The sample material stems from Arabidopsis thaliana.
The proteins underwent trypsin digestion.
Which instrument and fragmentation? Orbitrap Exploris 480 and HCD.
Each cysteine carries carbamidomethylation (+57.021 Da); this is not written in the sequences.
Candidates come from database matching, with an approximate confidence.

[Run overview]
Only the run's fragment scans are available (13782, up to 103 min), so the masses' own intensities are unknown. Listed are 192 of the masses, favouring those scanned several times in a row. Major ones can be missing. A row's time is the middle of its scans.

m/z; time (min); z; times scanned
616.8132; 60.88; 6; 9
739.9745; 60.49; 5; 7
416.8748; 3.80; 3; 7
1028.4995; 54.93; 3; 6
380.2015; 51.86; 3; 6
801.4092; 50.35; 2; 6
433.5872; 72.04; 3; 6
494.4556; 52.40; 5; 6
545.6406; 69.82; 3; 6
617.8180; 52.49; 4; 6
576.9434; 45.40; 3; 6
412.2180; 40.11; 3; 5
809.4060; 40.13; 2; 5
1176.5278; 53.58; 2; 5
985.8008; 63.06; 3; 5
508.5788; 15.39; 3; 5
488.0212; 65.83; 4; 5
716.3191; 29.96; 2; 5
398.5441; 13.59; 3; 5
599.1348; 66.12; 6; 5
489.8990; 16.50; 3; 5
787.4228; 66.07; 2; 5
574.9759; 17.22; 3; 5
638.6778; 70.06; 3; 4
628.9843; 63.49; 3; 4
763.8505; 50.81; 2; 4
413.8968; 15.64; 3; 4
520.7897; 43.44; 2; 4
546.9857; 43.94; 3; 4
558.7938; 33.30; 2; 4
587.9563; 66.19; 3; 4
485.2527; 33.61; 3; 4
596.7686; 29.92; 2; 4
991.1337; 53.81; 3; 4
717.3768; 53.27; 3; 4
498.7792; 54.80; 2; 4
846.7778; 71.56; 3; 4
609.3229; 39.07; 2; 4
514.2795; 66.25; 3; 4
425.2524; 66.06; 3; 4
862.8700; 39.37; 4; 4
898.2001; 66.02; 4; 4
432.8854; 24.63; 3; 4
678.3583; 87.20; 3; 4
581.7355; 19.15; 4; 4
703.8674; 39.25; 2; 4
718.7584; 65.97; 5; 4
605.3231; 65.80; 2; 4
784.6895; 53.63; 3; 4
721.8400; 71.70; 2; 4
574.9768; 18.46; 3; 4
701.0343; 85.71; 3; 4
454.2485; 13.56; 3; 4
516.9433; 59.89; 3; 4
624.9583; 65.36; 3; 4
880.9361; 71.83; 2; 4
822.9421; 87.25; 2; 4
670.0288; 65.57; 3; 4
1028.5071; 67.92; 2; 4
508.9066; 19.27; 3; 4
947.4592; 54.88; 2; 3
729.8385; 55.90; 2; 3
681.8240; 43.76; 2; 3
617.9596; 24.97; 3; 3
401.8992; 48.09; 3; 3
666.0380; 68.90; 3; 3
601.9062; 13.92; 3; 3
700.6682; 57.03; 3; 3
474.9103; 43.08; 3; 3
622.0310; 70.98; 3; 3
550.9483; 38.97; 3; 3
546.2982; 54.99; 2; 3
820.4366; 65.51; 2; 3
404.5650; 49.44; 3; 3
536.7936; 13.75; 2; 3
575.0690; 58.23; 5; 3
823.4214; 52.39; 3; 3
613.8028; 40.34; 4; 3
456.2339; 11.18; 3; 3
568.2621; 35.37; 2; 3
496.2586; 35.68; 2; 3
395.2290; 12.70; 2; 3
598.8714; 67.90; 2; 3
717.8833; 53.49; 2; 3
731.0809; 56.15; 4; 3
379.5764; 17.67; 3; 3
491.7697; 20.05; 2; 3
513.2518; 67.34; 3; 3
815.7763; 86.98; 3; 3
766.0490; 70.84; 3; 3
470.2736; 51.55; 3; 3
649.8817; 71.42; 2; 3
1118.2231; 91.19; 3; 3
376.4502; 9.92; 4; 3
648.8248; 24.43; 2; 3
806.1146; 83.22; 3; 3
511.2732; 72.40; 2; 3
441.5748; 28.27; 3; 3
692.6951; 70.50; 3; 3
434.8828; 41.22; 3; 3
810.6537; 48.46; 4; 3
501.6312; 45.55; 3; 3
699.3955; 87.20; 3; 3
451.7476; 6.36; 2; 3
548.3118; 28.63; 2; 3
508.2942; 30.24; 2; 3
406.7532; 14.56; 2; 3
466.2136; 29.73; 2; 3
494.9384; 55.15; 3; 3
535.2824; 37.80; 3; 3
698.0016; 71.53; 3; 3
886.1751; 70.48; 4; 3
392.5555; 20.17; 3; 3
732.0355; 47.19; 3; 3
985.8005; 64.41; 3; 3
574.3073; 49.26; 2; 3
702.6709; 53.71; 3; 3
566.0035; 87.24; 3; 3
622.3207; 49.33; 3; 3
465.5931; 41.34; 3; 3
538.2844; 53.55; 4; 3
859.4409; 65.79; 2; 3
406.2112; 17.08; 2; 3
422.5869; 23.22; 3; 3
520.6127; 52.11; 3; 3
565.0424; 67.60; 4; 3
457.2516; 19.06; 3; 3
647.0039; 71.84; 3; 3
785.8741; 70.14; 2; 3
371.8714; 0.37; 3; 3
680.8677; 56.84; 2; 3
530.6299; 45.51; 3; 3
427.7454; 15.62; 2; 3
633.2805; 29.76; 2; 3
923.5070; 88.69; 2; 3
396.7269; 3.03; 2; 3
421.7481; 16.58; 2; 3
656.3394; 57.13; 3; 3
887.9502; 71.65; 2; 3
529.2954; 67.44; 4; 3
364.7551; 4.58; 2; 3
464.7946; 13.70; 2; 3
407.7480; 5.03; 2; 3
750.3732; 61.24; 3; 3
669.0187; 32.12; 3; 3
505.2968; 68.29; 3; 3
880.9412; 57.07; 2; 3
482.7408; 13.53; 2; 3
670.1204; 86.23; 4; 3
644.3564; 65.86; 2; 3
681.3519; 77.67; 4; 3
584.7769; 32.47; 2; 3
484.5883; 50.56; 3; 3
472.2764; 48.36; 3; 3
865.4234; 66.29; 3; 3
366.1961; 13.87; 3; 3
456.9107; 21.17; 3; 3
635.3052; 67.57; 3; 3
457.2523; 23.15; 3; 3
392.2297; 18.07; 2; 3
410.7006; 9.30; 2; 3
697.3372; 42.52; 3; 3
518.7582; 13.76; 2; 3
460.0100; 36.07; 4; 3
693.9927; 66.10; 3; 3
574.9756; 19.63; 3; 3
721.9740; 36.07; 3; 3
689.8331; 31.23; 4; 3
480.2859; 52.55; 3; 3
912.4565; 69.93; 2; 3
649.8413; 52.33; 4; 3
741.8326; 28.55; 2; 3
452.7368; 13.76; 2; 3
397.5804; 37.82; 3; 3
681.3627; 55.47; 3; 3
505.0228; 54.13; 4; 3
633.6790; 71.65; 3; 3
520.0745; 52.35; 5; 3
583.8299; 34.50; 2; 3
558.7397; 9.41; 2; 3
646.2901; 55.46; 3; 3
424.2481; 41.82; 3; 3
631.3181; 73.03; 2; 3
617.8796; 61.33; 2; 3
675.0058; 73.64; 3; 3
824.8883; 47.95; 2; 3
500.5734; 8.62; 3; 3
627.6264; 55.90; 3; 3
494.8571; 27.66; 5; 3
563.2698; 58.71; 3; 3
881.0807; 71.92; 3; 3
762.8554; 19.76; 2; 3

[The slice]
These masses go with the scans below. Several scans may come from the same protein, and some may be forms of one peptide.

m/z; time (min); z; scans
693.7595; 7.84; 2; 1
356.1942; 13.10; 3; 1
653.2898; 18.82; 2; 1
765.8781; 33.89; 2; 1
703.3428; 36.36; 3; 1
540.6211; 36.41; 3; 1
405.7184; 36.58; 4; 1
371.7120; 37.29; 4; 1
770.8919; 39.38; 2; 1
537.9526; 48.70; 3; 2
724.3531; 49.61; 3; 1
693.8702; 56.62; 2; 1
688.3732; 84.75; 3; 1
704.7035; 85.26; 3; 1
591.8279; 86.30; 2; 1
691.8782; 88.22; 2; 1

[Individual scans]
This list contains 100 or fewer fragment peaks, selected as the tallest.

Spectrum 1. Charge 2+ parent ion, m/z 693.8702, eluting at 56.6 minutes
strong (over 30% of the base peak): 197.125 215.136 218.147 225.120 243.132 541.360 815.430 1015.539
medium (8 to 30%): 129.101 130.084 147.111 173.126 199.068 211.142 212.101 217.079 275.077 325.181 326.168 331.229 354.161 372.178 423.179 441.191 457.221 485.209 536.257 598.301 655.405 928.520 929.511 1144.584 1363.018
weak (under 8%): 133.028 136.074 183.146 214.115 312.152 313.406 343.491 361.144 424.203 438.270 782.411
Matched peaks:
* 147.111 = y1 +K
* 218.147 = y2 +A
* 331.229 = y3 +I
* 541.360 = y5 +PI
* 655.405 = y6 +N
* 815.430 = y7 +C
* 928.520 = y8 +I
* 1015.539 = y9 +S
* 1144.584 = y10 +E
* 243.132 = b2 +EL
* 129.101 = y1-H2O
* 130.084 = y1-NH3
* 225.120 = b2-H2O
* 354.161 = b3-H2O
* 441.191 = b4-H2O
* 215.136 = a2
* 183.146 = int(PI-CO)
* 199.068 = int(ES-H2O)
* 211.142 = int(PI)
* 212.101 = int(NP)
* 217.079 = int(ES)
* 275.077 = int(CN)
* 325.181 = int(NPI)
* 485.209 = int(ICNP)
Suggested sequence: ELESICNPIIAK (confident)
Source protein: Heat shock 70 kDa protein 3 (HSP70-3, O65719) (or a close relative)

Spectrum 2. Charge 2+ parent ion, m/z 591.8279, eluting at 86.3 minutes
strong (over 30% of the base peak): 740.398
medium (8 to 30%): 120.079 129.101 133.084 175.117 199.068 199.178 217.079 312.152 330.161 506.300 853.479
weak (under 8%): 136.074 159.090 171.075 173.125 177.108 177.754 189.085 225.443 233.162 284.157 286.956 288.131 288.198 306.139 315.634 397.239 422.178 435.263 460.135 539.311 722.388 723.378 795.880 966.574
Matched peaks:
* 175.117 = y1 +R
* 288.198 = y2 +L
* 435.263 = y3 +F
* 506.300 = y4 +A
* 740.398 = y6 +FS
* 853.479 = y7 +I
* 966.574 = y8 +L
* 217.079 = b2 +ES
* 330.161 = b3 +L
* 722.388 = y6-H2O
* 723.378 = y6-NH3
* 199.068 = b2-H2O
* 312.152 = b3-H2O
* 189.085 = a2
* 288.131 = int(FSA-H2O)
* 306.139 = int(FSA)
* 120.079 = immonium F
Suggested sequence: ESLIFSAFLR (confident)
Source protein: ABC transporter G family member 36 (ABCG36, Q9XIE2) (or a close relative)

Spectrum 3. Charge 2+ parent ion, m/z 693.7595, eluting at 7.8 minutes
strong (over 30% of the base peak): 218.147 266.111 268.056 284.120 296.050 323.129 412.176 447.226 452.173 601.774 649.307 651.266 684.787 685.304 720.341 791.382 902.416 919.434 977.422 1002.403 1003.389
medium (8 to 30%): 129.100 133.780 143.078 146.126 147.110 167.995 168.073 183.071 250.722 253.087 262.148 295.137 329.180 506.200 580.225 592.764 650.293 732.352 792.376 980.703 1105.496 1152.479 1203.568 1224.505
Matched peaks:
* 147.110 = y1 +K
* 447.226 = y5
Suggested sequence: CWMMSEDGEGGK (possible)
Source protein: hypothetical protein (AT9943_LOCUS22674, A0A7G2FJI1), if the peptide is right

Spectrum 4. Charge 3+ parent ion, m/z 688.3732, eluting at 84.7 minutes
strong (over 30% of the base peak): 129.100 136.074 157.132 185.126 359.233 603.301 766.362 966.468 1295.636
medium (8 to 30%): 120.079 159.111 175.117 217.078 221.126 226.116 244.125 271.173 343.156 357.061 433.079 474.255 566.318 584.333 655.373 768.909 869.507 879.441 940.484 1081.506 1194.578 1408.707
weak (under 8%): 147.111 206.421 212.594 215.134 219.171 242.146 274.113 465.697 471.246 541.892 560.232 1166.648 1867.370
Matched peaks:
* 175.117 = y1 +R
* 359.233 = y3 +AI
* 474.255 = y4 +D
* 603.301 = y5 +E
* 766.362 = y6 +Y
* 879.441 = y7 +L
* 966.468 = y8 +S
* 1081.506 = y9 +D
* 1194.578 = y10 +L
* 1295.636 = y11 +T
* 1408.707 = y12 +L
* 768.909 = y13++ +K
* 185.126 = b2 +LA
* 242.146 = b3 +G
* 655.373 = b7
* 869.507 = b9 +LT
* 271.173 = y2-NH3
* 1166.648 = b12-H2O
* 157.132 = a2
* 215.134 = int(LT)
* 244.125 = int(DK)
* 343.156 = int(GGLD)
* 136.074 = immonium Y
Suggested sequence: LAGGLDKLTLDSLYEDAIR (confident)
Source protein: Putative clathrin assembly protein At5g35200 (At5g35200, Q9LHS0)

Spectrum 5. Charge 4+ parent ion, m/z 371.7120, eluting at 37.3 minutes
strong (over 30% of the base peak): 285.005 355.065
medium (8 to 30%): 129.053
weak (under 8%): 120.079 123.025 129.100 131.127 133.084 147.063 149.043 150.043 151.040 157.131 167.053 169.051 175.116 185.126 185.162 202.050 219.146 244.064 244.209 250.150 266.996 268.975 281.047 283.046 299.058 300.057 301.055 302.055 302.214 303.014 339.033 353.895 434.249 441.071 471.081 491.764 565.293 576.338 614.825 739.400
Matched peaks:
* 175.116 = y1 +R
* 576.338 = y5
* 739.400 = y6 +Y
* 434.249 = y7++ +K
* 491.764 = y8++ +D
* 565.293 = y9++ +F
* 614.825 = y10++ +V
* 120.079 = immonium F
Suggested sequence: AALVFDKYSVSKR (probable)
Source protein: ABC transporter G family member 36 (ABCG36, Q9XIE2)

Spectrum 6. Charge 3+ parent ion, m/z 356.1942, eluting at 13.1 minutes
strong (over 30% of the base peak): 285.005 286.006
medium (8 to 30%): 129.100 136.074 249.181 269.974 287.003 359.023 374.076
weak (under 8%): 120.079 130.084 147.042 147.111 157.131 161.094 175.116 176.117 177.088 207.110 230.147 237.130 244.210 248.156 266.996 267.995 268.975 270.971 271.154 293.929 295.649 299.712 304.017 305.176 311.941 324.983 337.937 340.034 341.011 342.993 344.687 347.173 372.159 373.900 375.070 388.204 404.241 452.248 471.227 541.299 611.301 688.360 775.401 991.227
Matched peaks:
* 147.111 = y1 +K
* 248.156 = y2 +T
* 305.176 = y3 +G
* 404.241 = y4 +V
* 541.299 = y5 +H
* 271.154 = y5++
* 688.360 = y6 +F
* 344.687 = y6++
* 775.401 = y7 +S
* 388.204 = y7++
* 452.248 = y8++ +K
* 129.100 = y1-H2O
* 130.084 = y1-NH3
* 230.147 = y2-H2O
* 120.079 = immonium F
* 136.074 = immonium Y
Suggested sequence: YKSFHVGTK (probable)
Source protein: ABC transporter G family member 36 (ABCG36, Q9XIE2)

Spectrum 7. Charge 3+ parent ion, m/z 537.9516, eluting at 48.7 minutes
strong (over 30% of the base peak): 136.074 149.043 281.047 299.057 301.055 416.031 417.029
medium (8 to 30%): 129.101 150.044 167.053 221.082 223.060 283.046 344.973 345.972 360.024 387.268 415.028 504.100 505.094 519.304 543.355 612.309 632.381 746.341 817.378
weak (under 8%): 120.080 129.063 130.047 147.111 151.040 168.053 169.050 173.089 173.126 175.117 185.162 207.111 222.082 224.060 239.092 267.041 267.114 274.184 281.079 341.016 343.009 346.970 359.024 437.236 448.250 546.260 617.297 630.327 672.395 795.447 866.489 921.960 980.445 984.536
Matched peaks:
* 147.111 = y1 +K
* 519.304 = y5
* 632.381 = y6 +L
* 795.447 = y7 +Y
* 866.489 = y8 +A
* 546.260 = b4
* 617.297 = b5 +A
* 746.341 = b6 +E
* 817.378 = b7 +A
* 980.445 = b8 +Y
* 129.101 = y1-H2O
* 136.074 = immonium Y
Suggested sequence: M[Oxidation]REIAEAYLGTTIK (probable)
Source protein: Heat shock 70 kDa protein 3 (HSP70-3, O65719)
Likely also present: ECLKVPTNEGVLVR (3+), giving y1 175.117, y2 274.184, y3 387.268, y5 543.355, y6 672.395, y9 984.536

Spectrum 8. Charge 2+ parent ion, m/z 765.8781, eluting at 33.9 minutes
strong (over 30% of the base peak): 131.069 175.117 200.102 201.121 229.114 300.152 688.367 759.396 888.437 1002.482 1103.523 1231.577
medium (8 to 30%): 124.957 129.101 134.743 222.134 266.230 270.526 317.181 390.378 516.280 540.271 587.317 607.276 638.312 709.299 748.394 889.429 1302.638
Matched peaks:
* 175.117 = y1 +R
* 516.280 = y4 +NNL
* 587.317 = y5 +A
* 688.367 = y6 +T
* 759.396 = y7 +A
* 888.437 = y8 +E
* 1002.482 = y9 +N
* 1103.523 = y10 +T
* 1231.577 = y11 +Q
* 1302.638 = y12 +A
* 229.114 = b2 +DL
* 300.152 = b3 +A
* 201.121 = a2
Suggested sequence: DLAQTNEATANNLR (confident)
Source protein: BOI-related E3 ubiquitin-protein ligase 1 (BRG1, Q9FHE4)

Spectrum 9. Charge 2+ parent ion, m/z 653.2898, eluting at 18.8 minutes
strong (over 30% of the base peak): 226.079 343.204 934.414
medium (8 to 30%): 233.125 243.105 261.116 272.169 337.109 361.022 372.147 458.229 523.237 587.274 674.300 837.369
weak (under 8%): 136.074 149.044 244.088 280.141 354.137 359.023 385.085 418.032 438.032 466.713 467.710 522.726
Matched peaks:
* 272.169 = y2 +PR
* 343.204 = y3 +A
* 458.229 = y4 +D
* 587.274 = y5 +E
* 674.300 = y6 +S
* 837.369 = y7 +Y
* 934.414 = y8 +P
* 467.710 = y8++
* 244.088 = b2 +EN
* 372.147 = b3 +Q
* 226.079 = b2-H2O
* 354.137 = b3-H2O
* 243.105 = int(NQ)
* 136.074 = immonium Y
Suggested sequence: ENQPYSEDAPR (confident)
Source protein: Protein MODIFIER OF SNC1 1 (MOS1, Q9SB63)

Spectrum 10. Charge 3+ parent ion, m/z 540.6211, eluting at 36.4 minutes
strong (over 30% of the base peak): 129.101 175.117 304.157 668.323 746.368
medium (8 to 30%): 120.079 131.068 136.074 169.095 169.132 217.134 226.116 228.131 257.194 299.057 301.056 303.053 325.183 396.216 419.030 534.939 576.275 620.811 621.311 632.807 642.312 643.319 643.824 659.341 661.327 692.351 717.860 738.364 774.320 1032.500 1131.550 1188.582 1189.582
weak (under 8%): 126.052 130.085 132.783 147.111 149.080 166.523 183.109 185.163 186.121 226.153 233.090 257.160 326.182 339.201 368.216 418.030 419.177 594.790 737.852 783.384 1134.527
Matched peaks:
* 175.117 = y1 +R
* 304.157 = y2 +E
* 419.177 = y3 +D
* 632.807 = y10++
* 668.323 = y11++ +A
* 717.860 = y12++ +V
* 746.368 = y13++ +G
* 186.121 = b2 +KG
* 774.320 = y6-NH3
* 737.852 = y13-NH3++
* 169.095 = b2-NH3
* 339.201 = b4-NH3
* 226.153 = b5-H2O++
* 257.194 = a3
* 534.939 = p-NH3+++
* 228.131 = int(GVA)
* 120.079 = immonium F
Suggested sequence: KGVAINFVTRDDER (confident)
Source protein: Eukaryotic initiation factor 4A-1 (EIF4A1, P41376)

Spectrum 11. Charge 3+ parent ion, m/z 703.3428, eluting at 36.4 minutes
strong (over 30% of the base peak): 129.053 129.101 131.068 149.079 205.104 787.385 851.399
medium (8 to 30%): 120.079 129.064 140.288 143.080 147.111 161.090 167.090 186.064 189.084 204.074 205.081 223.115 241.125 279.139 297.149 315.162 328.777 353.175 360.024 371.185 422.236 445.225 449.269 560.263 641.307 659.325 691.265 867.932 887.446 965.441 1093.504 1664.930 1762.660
Matched peaks:
* 147.111 = y1 +K
* 422.236 = y3 +FQ
* 851.399 = y7
* 965.441 = y8 +N
* 1093.504 = y9 +Q
* 189.084 = b2 +ST
* 560.263 = b5 +NKE
* 659.325 = b6 +V
* 787.385 = b7 +Q
* 129.101 = y1-H2O
* 641.307 = b6-H2O
* 161.090 = a2
* 120.079 = immonium F
Suggested sequence: STNKEVQVEQNPNSMFQK (confident)
Source protein: Protein MODIFIER OF SNC1 1 (MOS1, Q9SB63)

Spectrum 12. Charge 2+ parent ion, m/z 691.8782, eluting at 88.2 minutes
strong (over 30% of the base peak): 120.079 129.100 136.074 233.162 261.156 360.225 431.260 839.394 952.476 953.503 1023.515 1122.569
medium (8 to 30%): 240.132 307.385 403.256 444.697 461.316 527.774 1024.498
Matched peaks:
* 839.394 = y7
* 952.476 = y8 +I
* 1023.515 = y9 +A
* 261.156 = b2 +LF
* 360.225 = b3 +V
* 431.260 = b4 +A
* 233.162 = a2
* 120.079 = immonium F
Suggested sequence: LFVAIFPSFGER (probable)
Source protein: Cysteine synthase 1 (OASA1, P47998)

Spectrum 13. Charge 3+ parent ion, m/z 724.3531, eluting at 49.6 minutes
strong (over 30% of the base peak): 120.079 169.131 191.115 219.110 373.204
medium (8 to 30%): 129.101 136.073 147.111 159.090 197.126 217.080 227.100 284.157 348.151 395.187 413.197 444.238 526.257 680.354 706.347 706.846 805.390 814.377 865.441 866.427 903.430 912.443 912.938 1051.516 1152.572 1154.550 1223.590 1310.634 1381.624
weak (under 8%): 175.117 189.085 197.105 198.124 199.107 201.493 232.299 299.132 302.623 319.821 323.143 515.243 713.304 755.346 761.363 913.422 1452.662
Matched peaks:
* 147.111 = y1 +K
* 373.204 = y3 +PE
* 444.238 = y4 +A
* 680.354 = y6 +HV
* 865.441 = y8 +GQ
* 1051.516 = y9 +W
* 1152.572 = y10 +T
* 1223.590 = y11 +A
* 1310.634 = y12 +S
* 706.347 = y13++ +T
* 814.377 = y15++ +SE
* 912.443 = y17++ +PV
* 219.110 = b2 +FA
* 348.151 = b3 +E
* 129.101 = y1-H2O
* 903.430 = y17-H2O++
* 526.257 = b5-H2O
* 191.115 = a2
* 169.131 = int(PV-CO)
* 189.085 = int(TS)
* 197.126 = int(PV)
* 199.107 = int(EP-CO)
* 217.080 = int(SE)
* 227.100 = int(EP)
* 284.157 = int(PVS)
* 323.143 = int(GQH)
* 413.197 = int(EPVS)
* 120.079 = immonium F
* 159.090 = immonium W
* 912.938 = y17++ M+1
Suggested sequence: FAEPVSETSATWGQHVAPEK (confident)
Source protein: Protein MODIFIER OF SNC1 1 (MOS1, Q9SB63)

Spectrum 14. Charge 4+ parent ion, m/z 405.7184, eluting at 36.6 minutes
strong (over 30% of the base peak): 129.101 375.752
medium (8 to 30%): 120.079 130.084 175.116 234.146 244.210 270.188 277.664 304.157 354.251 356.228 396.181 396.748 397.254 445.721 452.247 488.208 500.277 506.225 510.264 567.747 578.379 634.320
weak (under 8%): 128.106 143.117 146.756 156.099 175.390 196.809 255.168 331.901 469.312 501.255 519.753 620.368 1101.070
Matched peaks:
* 175.116 = y1 +R
* 304.157 = y2 +E
* 396.181 = y6++
* 445.721 = y7++ +V
* 356.228 = b4
* 469.312 = b5 +I
* 567.747 = y9-NH3++
* 488.208 = int(TRDD)
* 120.079 = immonium F
Suggested sequence: KGVAINFVTRDDER (probable)
Source protein: Eukaryotic initiation factor 4A-1 (EIF4A1, P41376)

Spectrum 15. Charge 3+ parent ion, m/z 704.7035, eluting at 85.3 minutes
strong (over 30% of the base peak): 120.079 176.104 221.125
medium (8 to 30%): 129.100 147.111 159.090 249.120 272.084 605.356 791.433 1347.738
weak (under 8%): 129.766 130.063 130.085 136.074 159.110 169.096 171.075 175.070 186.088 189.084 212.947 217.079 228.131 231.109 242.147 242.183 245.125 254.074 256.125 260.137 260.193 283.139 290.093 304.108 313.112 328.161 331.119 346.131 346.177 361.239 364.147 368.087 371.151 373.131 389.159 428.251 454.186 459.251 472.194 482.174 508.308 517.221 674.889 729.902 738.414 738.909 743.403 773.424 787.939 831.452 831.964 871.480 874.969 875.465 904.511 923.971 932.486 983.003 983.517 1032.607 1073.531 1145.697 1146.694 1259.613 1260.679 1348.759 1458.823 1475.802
Matched peaks:
* 147.111 = y1 +K
* 260.193 = y2 +L
* 361.239 = y3 +T
* 508.308 = y4 +F
* 605.356 = y5 +P
* 791.433 = y6 +W
* 904.511 = y7 +L
* 1032.607 = y8 +K
* 1145.697 = y9 +I
* 1347.738 = y11 +SD
* 1475.802 = y12 +Q
* 738.414 = y12++
* 787.939 = y13++ +V
* 831.452 = y14++ +S
* 874.969 = y15++ +S
* 932.486 = y16++ +D
* 983.003 = y17++ +T
* 249.120 = b2 +FT
* 364.147 = b3 +D
* 129.100 = y1-H2O
* 130.085 = y1-NH3
* 242.183 = y2-H2O
* 773.424 = y6-H2O
* 729.902 = y12-NH3++
* 923.971 = y16-NH3++
* 231.109 = b2-H2O
* 346.131 = b3-H2O
* 221.125 = a2
* 175.070 = int(SS)
* 189.084 = int(TD-CO)
* 217.079 = int(TD)
* 228.131 = int(VQ)
* 245.125 = int(PF)
* 272.084 = int(DSS-H2O)
* 290.093 = int(DSS)
* 304.108 = int(TDS)
* 313.112 = int(QSD-H2O)
* 331.119 = int(QSD)
* 389.159 = int(DSSV)
* 459.251 = int(PFTL)
* 120.079 = immonium F
* 159.090 = immonium W
* 875.465 = y15++ M+1
* 1146.694 = y9 M+1
Suggested sequence: FTDSSVQSDIKLWPFTLK (confident)
Source protein: Heat shock 70 kDa protein 3 (HSP70-3, O65719)

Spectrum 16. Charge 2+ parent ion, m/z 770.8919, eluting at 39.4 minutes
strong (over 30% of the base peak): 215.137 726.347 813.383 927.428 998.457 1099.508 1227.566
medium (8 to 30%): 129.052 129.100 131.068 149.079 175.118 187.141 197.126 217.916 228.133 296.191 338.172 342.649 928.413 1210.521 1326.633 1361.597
Matched peaks:
* 175.118 = y1 +R
* 726.347 = y5
* 813.383 = y6 +S
* 927.428 = y7 +N
* 998.457 = y8 +A
* 1099.508 = y9 +T
* 1227.566 = y10 +Q
* 1326.633 = y11 +V
* 215.137 = b2 +LT
* 197.126 = b2-H2O
* 296.191 = b3-H2O
* 187.141 = a2
* 228.133 = int(VQ)
Suggested sequence: LTVQTANSPYQYR (confident)
Source protein: Mitochondrial adenine nucleotide transporter ADNT1 (ADNT1, O04619)

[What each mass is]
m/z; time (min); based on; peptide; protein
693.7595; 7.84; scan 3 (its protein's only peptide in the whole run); CWMMSEDGEGGK (only a guess); hypothetical protein (A0A7G2FJI1), if the peptide is right (rests on one peptide)
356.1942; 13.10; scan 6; YKSFHVGTK; ABCG36
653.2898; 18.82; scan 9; ENQPYSEDAPR; MOS1
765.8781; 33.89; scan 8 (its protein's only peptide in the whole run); DLAQTNEATANNLR; BRG1 (rests on one peptide)
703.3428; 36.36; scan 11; STNKEVQVEQNPNSMFQK; MOS1
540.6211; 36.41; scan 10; KGVAINFVTRDDER; EIF4A1
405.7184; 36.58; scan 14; KGVAINFVTRDDER; EIF4A1
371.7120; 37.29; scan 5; AALVFDKYSVSKR; ABCG36
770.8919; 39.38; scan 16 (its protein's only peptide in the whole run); LTVQTANSPYQYR; ADNT1 (rests on one peptide)
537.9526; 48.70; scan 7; M[Oxidation]REIAEAYLGTTIK; HSP70-3
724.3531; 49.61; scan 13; FAEPVSETSATWGQHVAPEK; MOS1
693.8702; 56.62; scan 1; ELESICNPIIAK; HSP70-3 (or a close relative)
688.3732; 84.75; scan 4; LAGGLDKLTLDSLYEDAIR; At5g35200
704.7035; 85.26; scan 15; FTDSSVQSDIKLWPFTLK; HSP70-3
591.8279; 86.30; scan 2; ESLIFSAFLR; ABCG36 (or a close relative)
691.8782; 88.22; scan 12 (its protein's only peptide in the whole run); LFVAIFPSFGER; OASA1 (rests on one peptide)

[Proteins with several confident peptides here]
- Scans 1, 7 and 15: 3 peptides of Heat shock 70 kDa protein 3 (HSP70-3, O65719). These scans cover residues 81-98, 131-144 and 604-615 of its 649 residues. 1 of the peptides could also come from a close relative.
- Scans 2, 5 and 6: 3 peptides of ABC transporter G family member 36 (ABCG36, Q9XIE2). These scans cover residues 484-492, 509-521 and 971-980 of its 1469 residues. 1 of the peptides could also come from a close relative.
- Scans 9, 11 and 13: 3 peptides of Protein MODIFIER OF SNC1 1 (MOS1, Q9SB63). These scans cover residues 155-174, 249-259 and 1286-1303 of its 1412 residues.